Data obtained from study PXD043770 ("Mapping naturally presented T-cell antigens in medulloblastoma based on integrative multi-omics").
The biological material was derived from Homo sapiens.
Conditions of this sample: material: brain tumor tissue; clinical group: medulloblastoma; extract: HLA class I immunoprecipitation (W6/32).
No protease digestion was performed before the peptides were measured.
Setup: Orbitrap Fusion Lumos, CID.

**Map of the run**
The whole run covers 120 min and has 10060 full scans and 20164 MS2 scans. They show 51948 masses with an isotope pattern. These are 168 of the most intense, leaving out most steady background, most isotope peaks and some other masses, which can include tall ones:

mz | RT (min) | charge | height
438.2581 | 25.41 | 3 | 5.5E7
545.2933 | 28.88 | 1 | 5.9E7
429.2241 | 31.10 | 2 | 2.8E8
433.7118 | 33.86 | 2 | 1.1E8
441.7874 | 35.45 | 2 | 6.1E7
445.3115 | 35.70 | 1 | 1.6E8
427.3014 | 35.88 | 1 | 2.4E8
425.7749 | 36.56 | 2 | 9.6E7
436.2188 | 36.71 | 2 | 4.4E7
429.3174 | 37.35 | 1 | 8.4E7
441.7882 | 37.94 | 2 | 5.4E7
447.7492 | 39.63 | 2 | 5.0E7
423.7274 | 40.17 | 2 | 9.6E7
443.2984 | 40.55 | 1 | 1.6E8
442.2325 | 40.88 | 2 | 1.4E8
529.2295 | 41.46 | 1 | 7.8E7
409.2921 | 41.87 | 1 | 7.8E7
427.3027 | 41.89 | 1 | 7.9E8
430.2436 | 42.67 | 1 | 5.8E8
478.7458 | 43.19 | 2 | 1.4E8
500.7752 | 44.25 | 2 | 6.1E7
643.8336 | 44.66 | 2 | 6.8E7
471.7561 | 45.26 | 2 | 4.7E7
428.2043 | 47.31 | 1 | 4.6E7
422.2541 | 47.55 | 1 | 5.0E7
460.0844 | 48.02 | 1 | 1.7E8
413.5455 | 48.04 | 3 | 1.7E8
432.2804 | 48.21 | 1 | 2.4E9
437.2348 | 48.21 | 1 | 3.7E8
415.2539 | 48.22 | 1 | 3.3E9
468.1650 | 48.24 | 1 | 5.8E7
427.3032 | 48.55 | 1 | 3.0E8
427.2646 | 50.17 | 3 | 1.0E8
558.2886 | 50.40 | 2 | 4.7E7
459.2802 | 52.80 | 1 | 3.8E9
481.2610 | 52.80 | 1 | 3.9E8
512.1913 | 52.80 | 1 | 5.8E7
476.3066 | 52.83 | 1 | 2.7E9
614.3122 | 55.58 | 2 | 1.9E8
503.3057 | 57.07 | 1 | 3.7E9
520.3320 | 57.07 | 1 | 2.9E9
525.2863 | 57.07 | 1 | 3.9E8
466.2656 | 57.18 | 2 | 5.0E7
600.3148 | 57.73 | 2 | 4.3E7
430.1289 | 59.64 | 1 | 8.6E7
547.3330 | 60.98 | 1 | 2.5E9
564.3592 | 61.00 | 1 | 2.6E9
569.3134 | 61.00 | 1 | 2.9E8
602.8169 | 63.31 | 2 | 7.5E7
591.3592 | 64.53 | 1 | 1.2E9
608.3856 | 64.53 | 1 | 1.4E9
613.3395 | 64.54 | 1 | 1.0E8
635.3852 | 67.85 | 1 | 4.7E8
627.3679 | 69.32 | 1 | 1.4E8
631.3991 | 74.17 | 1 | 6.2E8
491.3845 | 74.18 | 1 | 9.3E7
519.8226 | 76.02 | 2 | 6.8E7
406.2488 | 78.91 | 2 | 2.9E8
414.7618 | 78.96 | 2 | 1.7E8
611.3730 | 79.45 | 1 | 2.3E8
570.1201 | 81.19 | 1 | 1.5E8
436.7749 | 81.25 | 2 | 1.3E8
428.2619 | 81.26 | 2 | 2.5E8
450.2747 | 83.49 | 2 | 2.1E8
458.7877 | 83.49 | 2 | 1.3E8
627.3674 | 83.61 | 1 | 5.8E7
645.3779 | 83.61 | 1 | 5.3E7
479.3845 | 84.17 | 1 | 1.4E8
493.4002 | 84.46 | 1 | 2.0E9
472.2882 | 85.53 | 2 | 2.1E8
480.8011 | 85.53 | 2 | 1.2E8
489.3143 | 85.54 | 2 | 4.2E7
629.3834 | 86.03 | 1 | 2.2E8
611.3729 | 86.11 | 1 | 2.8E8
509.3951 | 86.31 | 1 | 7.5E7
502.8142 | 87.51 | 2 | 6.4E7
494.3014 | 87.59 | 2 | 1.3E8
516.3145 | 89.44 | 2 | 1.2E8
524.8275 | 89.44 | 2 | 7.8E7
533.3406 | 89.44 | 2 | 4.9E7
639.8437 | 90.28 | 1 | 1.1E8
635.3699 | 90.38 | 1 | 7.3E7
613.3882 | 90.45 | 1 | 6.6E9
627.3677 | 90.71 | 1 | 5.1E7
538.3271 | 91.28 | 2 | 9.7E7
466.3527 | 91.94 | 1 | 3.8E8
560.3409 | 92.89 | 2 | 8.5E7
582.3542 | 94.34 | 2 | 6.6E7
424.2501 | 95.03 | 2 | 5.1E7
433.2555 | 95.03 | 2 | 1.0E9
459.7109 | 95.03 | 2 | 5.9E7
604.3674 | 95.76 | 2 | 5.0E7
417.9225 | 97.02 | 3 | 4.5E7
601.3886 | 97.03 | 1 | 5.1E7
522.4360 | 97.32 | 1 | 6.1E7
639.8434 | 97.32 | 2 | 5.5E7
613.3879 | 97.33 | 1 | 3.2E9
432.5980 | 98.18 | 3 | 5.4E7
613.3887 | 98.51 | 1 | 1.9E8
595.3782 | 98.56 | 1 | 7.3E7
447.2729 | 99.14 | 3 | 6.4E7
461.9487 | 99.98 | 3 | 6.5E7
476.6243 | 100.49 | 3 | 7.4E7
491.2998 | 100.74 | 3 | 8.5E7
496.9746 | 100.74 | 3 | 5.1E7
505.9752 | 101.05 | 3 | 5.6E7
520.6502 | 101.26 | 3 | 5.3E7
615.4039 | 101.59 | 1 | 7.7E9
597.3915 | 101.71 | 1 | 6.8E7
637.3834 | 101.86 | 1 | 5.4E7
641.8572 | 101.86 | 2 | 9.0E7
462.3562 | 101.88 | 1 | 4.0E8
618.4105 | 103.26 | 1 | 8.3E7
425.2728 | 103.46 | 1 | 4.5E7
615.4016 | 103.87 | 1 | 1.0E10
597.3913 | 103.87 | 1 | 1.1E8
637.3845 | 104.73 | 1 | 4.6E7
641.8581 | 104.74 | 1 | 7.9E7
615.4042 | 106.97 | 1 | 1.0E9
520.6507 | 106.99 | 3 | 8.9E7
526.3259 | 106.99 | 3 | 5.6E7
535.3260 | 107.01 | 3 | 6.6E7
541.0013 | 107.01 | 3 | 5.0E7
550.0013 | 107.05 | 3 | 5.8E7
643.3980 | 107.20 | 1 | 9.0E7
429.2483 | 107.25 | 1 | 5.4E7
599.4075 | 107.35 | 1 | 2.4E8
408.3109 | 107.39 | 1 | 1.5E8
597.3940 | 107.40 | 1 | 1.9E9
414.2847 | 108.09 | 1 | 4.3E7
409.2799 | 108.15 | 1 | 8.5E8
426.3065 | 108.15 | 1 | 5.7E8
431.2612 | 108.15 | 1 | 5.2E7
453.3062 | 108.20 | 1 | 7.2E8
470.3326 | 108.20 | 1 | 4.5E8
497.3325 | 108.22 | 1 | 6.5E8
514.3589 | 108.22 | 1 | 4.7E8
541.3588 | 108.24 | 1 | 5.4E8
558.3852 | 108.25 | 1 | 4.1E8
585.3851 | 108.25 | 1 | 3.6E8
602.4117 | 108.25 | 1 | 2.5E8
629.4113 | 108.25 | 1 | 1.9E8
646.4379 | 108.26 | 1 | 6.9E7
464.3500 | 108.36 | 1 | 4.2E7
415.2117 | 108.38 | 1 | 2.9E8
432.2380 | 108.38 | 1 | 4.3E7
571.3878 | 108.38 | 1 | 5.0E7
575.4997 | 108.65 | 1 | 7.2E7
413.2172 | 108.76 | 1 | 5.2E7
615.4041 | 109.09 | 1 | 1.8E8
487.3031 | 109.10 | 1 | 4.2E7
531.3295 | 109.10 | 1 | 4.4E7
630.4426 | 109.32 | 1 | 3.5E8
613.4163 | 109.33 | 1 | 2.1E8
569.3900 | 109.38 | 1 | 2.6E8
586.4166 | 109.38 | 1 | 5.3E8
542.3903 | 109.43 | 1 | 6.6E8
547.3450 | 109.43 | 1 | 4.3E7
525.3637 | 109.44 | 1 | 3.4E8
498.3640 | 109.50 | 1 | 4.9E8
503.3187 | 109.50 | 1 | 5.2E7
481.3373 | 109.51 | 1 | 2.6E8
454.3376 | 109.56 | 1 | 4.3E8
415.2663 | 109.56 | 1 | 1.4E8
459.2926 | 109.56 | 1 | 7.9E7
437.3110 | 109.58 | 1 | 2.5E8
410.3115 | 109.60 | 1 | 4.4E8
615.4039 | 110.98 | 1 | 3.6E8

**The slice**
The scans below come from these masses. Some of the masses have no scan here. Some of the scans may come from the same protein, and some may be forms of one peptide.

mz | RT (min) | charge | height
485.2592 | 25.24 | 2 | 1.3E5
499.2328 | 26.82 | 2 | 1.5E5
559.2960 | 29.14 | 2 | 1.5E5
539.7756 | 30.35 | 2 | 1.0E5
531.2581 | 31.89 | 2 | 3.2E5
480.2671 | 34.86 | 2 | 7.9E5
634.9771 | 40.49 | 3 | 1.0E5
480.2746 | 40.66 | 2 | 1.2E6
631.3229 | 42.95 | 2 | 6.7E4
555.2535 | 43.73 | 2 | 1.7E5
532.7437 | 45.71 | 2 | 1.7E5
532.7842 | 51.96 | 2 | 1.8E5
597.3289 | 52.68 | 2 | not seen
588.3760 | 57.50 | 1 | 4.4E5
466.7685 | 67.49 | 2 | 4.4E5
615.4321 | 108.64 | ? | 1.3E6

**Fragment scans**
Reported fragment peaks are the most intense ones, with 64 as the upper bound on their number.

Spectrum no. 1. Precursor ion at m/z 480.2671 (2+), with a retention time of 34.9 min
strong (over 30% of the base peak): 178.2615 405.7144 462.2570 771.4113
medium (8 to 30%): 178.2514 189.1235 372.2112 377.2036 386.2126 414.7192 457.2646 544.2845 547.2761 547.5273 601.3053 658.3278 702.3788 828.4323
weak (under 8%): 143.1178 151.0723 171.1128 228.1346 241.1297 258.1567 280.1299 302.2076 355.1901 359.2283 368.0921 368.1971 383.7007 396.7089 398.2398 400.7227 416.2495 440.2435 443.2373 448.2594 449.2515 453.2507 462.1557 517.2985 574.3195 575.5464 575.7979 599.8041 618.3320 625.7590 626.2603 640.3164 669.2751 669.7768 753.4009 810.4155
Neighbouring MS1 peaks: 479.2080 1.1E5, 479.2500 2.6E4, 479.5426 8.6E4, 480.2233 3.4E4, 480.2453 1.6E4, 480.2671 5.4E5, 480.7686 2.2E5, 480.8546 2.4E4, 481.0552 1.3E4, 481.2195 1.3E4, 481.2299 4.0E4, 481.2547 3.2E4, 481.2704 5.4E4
Assigned peaks: 171.1128 = y2-H2O, 189.1235 = y2, 228.1346 = internal GGL, 241.1297 = b2-NH3, 258.1567 = b2, 302.2076 = y3, 359.2283 = y4, 377.2036 = b9-H2O^2+, 386.2126 = b4, 405.7144 = b10-H2O^2+, 414.7192 = b10^2+, 416.2495 = y5, 443.2373 = b5, 517.2985 = y6, 544.2845 = b6, 574.3195 = y7, 601.3053 = b7, 640.3164 = b8-H2O, 658.3278 = b8, 702.3788 = y9, 753.4009 = b9-H2O, 771.4113 = b9, 810.4155 = b10-H2O, 828.4323 = b10
Shortlist:
  TRGAGTGGLGL - very high
Source protein: Filamin-A (FLNA, P21333) (or a close relative)

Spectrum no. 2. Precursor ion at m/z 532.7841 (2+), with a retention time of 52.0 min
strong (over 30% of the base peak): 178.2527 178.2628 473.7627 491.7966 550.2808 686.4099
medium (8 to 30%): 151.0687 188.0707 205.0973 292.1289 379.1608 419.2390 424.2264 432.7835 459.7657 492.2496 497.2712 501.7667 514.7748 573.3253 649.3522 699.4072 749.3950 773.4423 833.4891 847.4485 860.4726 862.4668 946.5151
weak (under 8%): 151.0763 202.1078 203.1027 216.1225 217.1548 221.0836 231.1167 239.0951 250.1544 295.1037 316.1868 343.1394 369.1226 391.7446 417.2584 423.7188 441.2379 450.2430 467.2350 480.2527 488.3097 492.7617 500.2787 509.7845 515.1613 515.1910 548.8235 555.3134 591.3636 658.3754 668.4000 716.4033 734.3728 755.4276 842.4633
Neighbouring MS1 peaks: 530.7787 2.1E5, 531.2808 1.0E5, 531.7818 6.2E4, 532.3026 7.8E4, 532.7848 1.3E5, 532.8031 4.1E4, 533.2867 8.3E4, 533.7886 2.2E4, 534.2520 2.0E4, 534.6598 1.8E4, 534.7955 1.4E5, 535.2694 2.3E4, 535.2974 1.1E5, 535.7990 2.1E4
Assigned peaks: 203.1027 = b2, 205.0973 = y1, 292.1289 = y2, 379.1608 = y3, 492.2496 = y4, 555.3134 = b5-H2O, 573.3253 = b5, 668.4000 = b6-H2O, 686.4099 = b6, 734.3728 = y6, 755.4276 = b7-H2O, 773.4423 = b7, 842.4633 = b8-H2O, 860.4726 = b8, 862.4668 = y7
Shortlist:
  TTKELLSSW - very high
Source protein: Inter-alpha-trypsin inhibitor heavy chain H5 (ITIH5, Q86UX2)

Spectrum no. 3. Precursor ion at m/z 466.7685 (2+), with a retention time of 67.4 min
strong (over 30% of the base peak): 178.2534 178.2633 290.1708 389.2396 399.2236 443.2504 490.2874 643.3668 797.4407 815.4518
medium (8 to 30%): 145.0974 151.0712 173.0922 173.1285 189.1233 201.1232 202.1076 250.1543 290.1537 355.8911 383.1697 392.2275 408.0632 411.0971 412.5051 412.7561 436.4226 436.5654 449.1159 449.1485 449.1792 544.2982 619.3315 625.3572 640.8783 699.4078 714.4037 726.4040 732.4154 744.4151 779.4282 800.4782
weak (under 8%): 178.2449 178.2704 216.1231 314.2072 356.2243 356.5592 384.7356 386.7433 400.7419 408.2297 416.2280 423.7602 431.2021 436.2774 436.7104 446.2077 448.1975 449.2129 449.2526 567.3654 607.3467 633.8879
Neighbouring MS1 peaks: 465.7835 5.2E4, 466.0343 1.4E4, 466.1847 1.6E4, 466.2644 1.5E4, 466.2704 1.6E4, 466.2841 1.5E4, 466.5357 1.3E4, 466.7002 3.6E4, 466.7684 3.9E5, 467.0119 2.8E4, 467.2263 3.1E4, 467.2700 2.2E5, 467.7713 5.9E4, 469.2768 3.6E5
Assigned peaks: 145.0974 = internal TA-CO, 173.0922 = internal TA, 173.1285 = a2, 189.1233 = y2, 201.1232 = b2, 290.1708 = y3, 314.2072 = b3, 389.2396 = y4, 443.2504 = b4, 490.2874 = y5, 544.2982 = b5, 619.3315 = y6, 625.3572 = b6-H2O, 643.3668 = b6, 714.4037 = y7-H2O, 726.4040 = b7-H2O, 732.4154 = y7, 744.4151 = b7, 797.4407 = b8-H2O, 815.4518 = b8
Shortlist:
  SILETVTAV - very high
Source protein: Tripartite motif-containing protein 2 (TRIM2, Q9C040)

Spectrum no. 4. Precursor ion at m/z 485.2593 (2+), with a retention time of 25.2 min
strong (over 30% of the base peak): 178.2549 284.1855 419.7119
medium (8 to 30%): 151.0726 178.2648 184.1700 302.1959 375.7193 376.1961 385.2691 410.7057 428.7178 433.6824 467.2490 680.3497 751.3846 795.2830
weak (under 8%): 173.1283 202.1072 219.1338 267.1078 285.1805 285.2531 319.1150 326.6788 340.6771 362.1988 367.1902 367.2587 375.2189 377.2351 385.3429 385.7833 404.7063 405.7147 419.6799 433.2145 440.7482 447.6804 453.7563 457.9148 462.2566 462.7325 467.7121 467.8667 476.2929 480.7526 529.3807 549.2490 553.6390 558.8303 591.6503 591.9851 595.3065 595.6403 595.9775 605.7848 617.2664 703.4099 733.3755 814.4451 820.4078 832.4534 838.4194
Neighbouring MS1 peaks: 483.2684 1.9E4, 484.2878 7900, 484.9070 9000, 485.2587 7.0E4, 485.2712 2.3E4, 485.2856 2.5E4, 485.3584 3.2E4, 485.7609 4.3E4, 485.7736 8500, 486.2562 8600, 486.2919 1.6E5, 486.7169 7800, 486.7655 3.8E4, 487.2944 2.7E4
Assigned peaks: 219.1338 = y2, 267.1078 = b2, 340.6771 = b6^2+, 367.1902 = b7-H2O^2+, 376.1961 = b7^2+, 410.7057 = b8-H2O^2+, 419.7119 = b8^2+, 549.2490 = b5-H2O, 680.3497 = b6, 703.4099 = y7, 733.3755 = b7-H2O, 751.3846 = b7, 814.4451 = y8-H2O, 820.4078 = b8-H2O, 832.4534 = y8, 838.4194 = b8
Shortlist:
  HERGSLASL - high
Source protein: Catenin delta-1 (CTNND1, O60716)

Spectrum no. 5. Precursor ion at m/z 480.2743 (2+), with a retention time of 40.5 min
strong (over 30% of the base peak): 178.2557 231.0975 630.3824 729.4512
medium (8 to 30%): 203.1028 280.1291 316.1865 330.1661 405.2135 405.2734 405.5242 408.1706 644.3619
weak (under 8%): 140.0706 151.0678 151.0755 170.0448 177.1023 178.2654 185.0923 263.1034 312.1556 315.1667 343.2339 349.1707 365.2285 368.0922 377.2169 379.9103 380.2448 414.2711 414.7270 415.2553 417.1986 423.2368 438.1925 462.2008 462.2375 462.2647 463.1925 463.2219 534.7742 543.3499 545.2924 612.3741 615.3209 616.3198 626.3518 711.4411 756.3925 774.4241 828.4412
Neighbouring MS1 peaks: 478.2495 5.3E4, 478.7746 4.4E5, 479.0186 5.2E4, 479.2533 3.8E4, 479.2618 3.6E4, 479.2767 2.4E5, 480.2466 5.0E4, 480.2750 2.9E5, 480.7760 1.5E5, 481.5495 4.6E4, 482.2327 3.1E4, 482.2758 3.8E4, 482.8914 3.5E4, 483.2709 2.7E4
Assigned peaks: 185.0923 = internal PS, 203.1028 = a2, 231.0975 = b2, 312.1556 = b3-H2O, 316.1865 = y3, 330.1661 = b3, 365.2285 = y7^2+, 414.2711 = internal VSKV, 414.7270 = b8^2+, 415.2553 = y4, 417.1986 = b4, 543.3499 = y5, 545.2924 = b5, 612.3741 = y6-H2O, 626.3518 = b6-H2O, 630.3824 = y6, 644.3619 = b6, 711.4411 = y7-H2O, 729.4512 = y7, 828.4412 = b8
Shortlist:
  TEVSKVPSL - very high
Source protein: Exostosin-2 (EXT2, Q93063)

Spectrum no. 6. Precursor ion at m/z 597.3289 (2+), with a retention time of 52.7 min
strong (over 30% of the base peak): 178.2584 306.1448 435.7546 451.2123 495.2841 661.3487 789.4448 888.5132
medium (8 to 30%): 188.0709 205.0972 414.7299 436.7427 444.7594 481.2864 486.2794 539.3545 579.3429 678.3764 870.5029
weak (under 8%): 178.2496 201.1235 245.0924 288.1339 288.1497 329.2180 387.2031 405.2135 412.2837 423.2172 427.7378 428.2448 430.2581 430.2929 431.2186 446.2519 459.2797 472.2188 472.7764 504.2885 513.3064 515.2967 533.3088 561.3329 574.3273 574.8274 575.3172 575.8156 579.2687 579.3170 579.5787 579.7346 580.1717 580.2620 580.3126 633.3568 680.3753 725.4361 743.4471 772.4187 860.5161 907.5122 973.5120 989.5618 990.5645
Assigned peaks: 201.1235 = internal VT, 205.0972 = y1, 288.1339 = y2-H2O, 288.1497 = b2, 306.1448 = y2, 329.2180 = internal KVT, 387.2031 = y3-H2O, 405.2135 = y3, 423.2172 = a3, 435.7546 = b7-H2O^2+, 444.7594 = b7^2+, 451.2123 = b3, 486.2794 = b8-H2O^2+, 495.2841 = b8^2+, 515.2967 = y4-H2O, 533.3088 = y4, 539.3545 = internal PLKVT, 633.3568 = a5, 661.3487 = b5, 725.4361 = y6-H2O, 743.4471 = y6, 772.4187 = b6-NH3, 789.4448 = b6, 860.5161 = a7, 870.5029 = b7-H2O, 888.5132 = b7, 989.5618 = b8, 990.5645 = b8 isotope
Shortlist:
  RMYPLKVTW - very high
Source protein: Sodium/potassium-transporting ATPase subunit alpha-2 (ATP1A2, P50993)

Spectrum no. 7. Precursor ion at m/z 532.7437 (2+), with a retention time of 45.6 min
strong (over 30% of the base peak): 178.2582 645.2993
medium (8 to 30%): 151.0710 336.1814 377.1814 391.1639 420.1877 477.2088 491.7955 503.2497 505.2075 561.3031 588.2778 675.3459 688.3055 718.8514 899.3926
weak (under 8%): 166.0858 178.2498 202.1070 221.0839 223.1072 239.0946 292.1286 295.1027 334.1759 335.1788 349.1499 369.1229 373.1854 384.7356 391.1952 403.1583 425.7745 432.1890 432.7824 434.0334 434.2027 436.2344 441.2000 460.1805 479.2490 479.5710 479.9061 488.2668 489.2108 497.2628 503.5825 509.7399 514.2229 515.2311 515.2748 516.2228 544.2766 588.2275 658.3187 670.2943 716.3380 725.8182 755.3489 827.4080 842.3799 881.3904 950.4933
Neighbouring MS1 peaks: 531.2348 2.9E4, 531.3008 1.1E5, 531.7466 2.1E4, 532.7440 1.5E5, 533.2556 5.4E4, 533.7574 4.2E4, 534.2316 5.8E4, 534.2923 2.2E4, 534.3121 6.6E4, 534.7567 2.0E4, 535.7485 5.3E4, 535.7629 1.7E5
Assigned peaks: 166.0858 = y1, 223.1072 = y2, 292.1286 = b2, 349.1499 = b3, 377.1814 = y4, 403.1583 = b4-NH3, 420.1877 = b4, 434.2027 = y5, 460.1805 = b5-NH3, 477.2088 = b5, 516.2228 = b6-H2O, 588.2778 = y7, 645.2993 = y8, 670.2943 = b8-H2O, 688.3055 = b8, 716.3380 = y9, 842.3799 = b10, 881.3904 = b11-H2O, 899.3926 = b11
Shortlist:
  YQGAGGPGPGGF - very high
Source protein: Heat shock 70 kDa protein 1A (HSPA1A, P0DMV8)

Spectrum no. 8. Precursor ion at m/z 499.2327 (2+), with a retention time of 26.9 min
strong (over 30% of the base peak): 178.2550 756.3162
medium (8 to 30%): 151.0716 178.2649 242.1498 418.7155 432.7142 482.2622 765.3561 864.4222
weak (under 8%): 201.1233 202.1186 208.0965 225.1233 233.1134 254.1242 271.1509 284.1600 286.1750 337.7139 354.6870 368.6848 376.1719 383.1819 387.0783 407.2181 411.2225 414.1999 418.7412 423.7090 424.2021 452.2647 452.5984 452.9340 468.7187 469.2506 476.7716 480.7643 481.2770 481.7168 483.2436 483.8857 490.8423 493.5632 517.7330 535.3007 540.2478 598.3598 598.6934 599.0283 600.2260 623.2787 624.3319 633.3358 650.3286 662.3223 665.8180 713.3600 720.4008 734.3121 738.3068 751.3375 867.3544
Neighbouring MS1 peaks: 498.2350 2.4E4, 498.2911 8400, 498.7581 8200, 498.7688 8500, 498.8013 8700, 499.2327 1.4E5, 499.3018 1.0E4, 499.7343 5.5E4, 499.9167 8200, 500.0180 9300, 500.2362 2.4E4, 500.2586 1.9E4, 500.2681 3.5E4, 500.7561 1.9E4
Assigned peaks: 225.1233 = b2-NH3, 233.1134 = y2, 242.1498 = b2, 383.1819 = b7^2+, 423.7090 = b8-H2O^2+, 424.2021 = b8-NH3^2+, 432.7142 = b8^2+, 535.3007 = b5, 600.2260 = y5, 650.3286 = b6, 738.3068 = y7-H2O, 756.3162 = y7, 765.3561 = b7, 864.4222 = b8, 867.3544 = y8-NH3
Shortlist:
  LQGVHDDVD - very high
Source protein: Costars family protein ABRACL (ABRACL, Q9P1F3)

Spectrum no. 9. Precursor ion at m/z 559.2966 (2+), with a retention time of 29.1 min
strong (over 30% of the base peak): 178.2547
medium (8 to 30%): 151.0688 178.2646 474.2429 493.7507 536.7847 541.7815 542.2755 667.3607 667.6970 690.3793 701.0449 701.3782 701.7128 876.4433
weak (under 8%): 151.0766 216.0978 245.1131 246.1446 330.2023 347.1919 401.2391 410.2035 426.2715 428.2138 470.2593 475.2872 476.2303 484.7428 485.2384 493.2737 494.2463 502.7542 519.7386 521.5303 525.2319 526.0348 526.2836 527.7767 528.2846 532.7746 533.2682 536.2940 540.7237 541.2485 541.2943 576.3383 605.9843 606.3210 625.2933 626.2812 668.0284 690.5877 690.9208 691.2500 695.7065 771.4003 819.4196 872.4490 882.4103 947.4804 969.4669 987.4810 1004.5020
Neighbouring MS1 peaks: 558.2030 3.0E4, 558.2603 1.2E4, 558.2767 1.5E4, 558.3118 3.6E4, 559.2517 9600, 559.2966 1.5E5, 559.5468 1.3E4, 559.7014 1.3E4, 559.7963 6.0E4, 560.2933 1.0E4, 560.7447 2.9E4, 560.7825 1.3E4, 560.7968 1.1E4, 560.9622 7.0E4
Assigned peaks: 246.1446 = y2, 347.1919 = y3, 410.2035 = b5-H2O, 428.2138 = b5, 474.2429 = y9^2+, 475.2872 = y4, 484.7428 = b10-H2O^2+, 485.2384 = b10-NH3^2+, 493.7507 = b10^2+, 494.2463 = y10-NH3^2+, 502.7542 = y10^2+, 525.2319 = b6-NH3, 576.3383 = y5, 625.2933 = b7-H2O, 626.2812 = b7-NH3, 690.3793 = y6, 771.4003 = b8, 819.4196 = y7, 872.4490 = b9, 876.4433 = y8, 947.4804 = y9, 969.4669 = b10-NH3, 987.4810 = y10-NH3, 1004.5020 = y10
Shortlist:
  LGAGENTKTNL - very high
Source protein: Plasma protease C1 inhibitor (SERPING1, P05155)

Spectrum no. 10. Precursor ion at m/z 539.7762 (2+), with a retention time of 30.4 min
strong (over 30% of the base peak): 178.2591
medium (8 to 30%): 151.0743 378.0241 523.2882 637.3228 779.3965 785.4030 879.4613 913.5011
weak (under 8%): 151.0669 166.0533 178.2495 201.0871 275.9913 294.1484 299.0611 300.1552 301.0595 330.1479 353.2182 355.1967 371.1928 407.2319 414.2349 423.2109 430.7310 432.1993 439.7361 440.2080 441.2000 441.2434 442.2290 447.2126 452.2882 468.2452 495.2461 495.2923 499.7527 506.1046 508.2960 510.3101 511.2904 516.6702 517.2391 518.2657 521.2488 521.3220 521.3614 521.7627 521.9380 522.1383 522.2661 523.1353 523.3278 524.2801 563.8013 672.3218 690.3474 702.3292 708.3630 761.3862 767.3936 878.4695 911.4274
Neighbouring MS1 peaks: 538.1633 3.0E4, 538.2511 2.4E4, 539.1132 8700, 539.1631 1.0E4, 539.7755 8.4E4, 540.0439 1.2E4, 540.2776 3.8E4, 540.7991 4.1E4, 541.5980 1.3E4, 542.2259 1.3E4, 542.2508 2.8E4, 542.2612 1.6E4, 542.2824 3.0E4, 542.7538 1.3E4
Assigned peaks: 166.0533 = y1, 201.0871 = b2, 294.1484 = y2, 300.1552 = b3, 371.1928 = b4, 407.2319 = y3, 414.2349 = a5, 430.7310 = y8-H2O^2+, 439.7361 = y8^2+, 442.2290 = b5, 518.2657 = y4-H2O, 637.3228 = y5, 672.3218 = b7, 690.3474 = y6-H2O, 708.3630 = y6, 761.3862 = y7-H2O, 767.3936 = b8-H2O, 779.3965 = y7, 785.4030 = b8, 878.4695 = y8, 913.5011 = b9
Shortlist:
  AEVAATEIKM(ox) - very high
Source protein: Heterogeneous nuclear ribonucleoprotein M (HNRNPM, P52272)

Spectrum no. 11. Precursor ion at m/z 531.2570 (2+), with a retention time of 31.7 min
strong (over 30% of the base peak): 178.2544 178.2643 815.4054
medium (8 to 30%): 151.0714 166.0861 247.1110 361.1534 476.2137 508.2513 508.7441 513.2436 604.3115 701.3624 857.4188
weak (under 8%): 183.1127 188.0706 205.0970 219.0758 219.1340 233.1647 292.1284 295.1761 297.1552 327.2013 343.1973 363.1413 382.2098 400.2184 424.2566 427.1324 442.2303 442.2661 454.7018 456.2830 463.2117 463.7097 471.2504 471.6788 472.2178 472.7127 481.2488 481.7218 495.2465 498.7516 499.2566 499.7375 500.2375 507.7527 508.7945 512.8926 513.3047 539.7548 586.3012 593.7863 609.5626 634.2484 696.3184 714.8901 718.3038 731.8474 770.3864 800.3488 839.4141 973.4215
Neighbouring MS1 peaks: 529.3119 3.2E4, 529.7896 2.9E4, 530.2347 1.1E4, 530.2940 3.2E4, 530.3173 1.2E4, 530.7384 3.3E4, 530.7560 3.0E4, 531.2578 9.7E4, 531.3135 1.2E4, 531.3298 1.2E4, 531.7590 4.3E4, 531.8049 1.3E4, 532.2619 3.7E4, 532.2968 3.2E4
Assigned peaks: 183.1127 = b2-CH4SO, 205.0970 = y1, 247.1110 = b2, 292.1284 = y2, 297.1552 = b3-CH4SO, 361.1534 = b3, 400.2184 = internal KPSS, 476.2137 = y4, 481.7218 = y8^2+, 499.2566 = prec-CH4SO^2+, 586.3012 = b5, 604.3115 = y5, 701.3624 = y6, 770.3864 = b7, 815.4054 = y7, 839.4141 = b8-H2O, 857.4188 = b8
Shortlist:
  VM(ox)NPKPSSW - very high
Source protein: WW domain-containing transcription regulator protein 1 (WWTR1, Q9GZV5)

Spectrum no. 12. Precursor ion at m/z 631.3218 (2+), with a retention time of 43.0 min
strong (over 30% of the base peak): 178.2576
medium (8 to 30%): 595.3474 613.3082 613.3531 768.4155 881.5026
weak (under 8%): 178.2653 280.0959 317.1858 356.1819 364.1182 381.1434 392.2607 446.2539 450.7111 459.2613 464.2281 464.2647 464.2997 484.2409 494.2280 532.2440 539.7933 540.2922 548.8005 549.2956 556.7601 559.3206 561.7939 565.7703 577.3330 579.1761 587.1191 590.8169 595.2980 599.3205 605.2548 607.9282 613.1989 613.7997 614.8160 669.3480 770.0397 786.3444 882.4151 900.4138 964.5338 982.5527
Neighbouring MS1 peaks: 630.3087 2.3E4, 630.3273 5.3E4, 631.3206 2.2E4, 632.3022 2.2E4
Assigned peaks: 280.0959 = y2, 364.1182 = y3-NH3, 381.1434 = y3, 494.2280 = y4, 539.7933 = b9-H2O^2+, 540.2922 = b9-NH3^2+, 548.8005 = b9^2+, 565.7703 = y9-H2O^2+, 599.3205 = prec-CH4SO^2+, 669.3480 = b5, 768.4155 = b6, 881.5026 = b7, 964.5338 = b8-H2O, 982.5527 = b8
Shortlist:
  IRFDHVITNM(ox) - very high
Source protein: Complement C1q subcomponent subunit B (C1QB, P02746)

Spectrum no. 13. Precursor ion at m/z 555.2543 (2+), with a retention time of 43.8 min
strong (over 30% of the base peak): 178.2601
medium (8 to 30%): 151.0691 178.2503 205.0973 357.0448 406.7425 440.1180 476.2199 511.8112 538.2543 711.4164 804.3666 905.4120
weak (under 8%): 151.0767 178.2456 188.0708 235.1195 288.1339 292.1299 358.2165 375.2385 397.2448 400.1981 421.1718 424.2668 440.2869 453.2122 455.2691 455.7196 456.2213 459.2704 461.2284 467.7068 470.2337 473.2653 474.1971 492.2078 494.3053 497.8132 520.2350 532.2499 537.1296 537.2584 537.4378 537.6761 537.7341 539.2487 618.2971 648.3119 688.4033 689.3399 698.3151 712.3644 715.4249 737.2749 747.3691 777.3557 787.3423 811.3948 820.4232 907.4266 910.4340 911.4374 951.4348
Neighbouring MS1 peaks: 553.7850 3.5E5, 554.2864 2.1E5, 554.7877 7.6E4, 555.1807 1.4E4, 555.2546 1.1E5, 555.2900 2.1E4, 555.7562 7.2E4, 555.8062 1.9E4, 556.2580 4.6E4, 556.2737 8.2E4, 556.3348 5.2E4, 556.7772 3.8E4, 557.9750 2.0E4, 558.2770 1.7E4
Assigned peaks: 205.0973 = y1, 288.1339 = b3-H2O, 421.1718 = b4, 453.2122 = b8^2+, 467.7068 = y7-NH3^2+, 474.1971 = b5-H2O, 476.2199 = y7^2+, 492.2078 = b5, 618.2971 = y4, 648.3119 = b6, 689.3399 = y5, 777.3557 = b7, 787.3423 = y6-NH3, 804.3666 = y6, 905.4120 = b8, 951.4348 = y7
Shortlist:
  ASFDAREQW - very high
Source protein: Cathepsin B (CTSB, P07858)

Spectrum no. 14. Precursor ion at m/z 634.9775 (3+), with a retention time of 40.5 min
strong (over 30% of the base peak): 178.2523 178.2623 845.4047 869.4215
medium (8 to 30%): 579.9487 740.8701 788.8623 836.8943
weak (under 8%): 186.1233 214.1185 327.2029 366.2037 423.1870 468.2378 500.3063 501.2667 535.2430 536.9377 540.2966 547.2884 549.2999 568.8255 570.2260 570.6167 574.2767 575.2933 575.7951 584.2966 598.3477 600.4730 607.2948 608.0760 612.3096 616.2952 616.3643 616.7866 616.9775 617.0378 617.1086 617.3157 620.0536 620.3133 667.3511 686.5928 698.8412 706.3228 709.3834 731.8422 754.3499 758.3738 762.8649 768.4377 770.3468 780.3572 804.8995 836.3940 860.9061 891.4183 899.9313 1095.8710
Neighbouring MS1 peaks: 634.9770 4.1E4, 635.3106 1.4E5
Assigned peaks: 186.1233 = a2, 214.1185 = b2, 327.2029 = b3, 423.1870 = y3, 570.2260 = y4, 575.2933 = b12^2+, 667.3511 = b14^2+, 731.8422 = y14^2+, 740.8701 = b15^2+, 754.3499 = y6, 788.8623 = y15^2+, 804.8995 = b16^2+, 836.3940 = y16-H2O^2+, 836.8943 = y16-NH3^2+, 845.4047 = y16^2+, 860.9061 = b17-NH3^2+, 869.4215 = b17^2+
Shortlist:
  NVINGGSHAGNKLAM(ox)QEF - high
Source protein: Gamma-enolase (ENO2, P09104) (or a close relative)

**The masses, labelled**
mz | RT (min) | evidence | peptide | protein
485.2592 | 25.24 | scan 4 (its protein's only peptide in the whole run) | HERGSLASL | CTNND1 (rests on one peptide)
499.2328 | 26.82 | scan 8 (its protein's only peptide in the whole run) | LQGVHDDVD | ABRACL (rests on one peptide)
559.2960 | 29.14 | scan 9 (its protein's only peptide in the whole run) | LGAGENTKTNL | SERPING1 (rests on one peptide)
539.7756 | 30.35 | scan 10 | AEVAATEIKM(ox) | HNRNPM
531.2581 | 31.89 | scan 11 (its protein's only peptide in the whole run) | VM(ox)NPKPSSW | WWTR1 (rests on one peptide)
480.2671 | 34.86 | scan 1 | TRGAGTGGLGL | FLNA (or a close relative)
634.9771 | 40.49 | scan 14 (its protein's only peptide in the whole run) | NVINGGSHAGNKLAM(ox)QEF | ENO2 (or a close relative) (rests on one peptide)
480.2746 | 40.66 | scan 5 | TEVSKVPSL | EXT2
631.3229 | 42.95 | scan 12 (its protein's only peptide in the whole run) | IRFDHVITNM(ox) | C1QB (rests on one peptide)
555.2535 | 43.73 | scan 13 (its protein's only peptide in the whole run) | ASFDAREQW | CTSB (rests on one peptide)
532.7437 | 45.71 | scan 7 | YQGAGGPGPGGF | HSPA1A
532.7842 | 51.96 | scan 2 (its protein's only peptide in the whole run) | TTKELLSSW | ITIH5 (rests on one peptide)
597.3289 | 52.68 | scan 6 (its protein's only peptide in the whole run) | RMYPLKVTW | ATP1A2 (rests on one peptide)
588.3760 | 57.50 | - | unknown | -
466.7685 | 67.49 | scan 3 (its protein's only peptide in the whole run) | SILETVTAV | TRIM2 (rests on one peptide)
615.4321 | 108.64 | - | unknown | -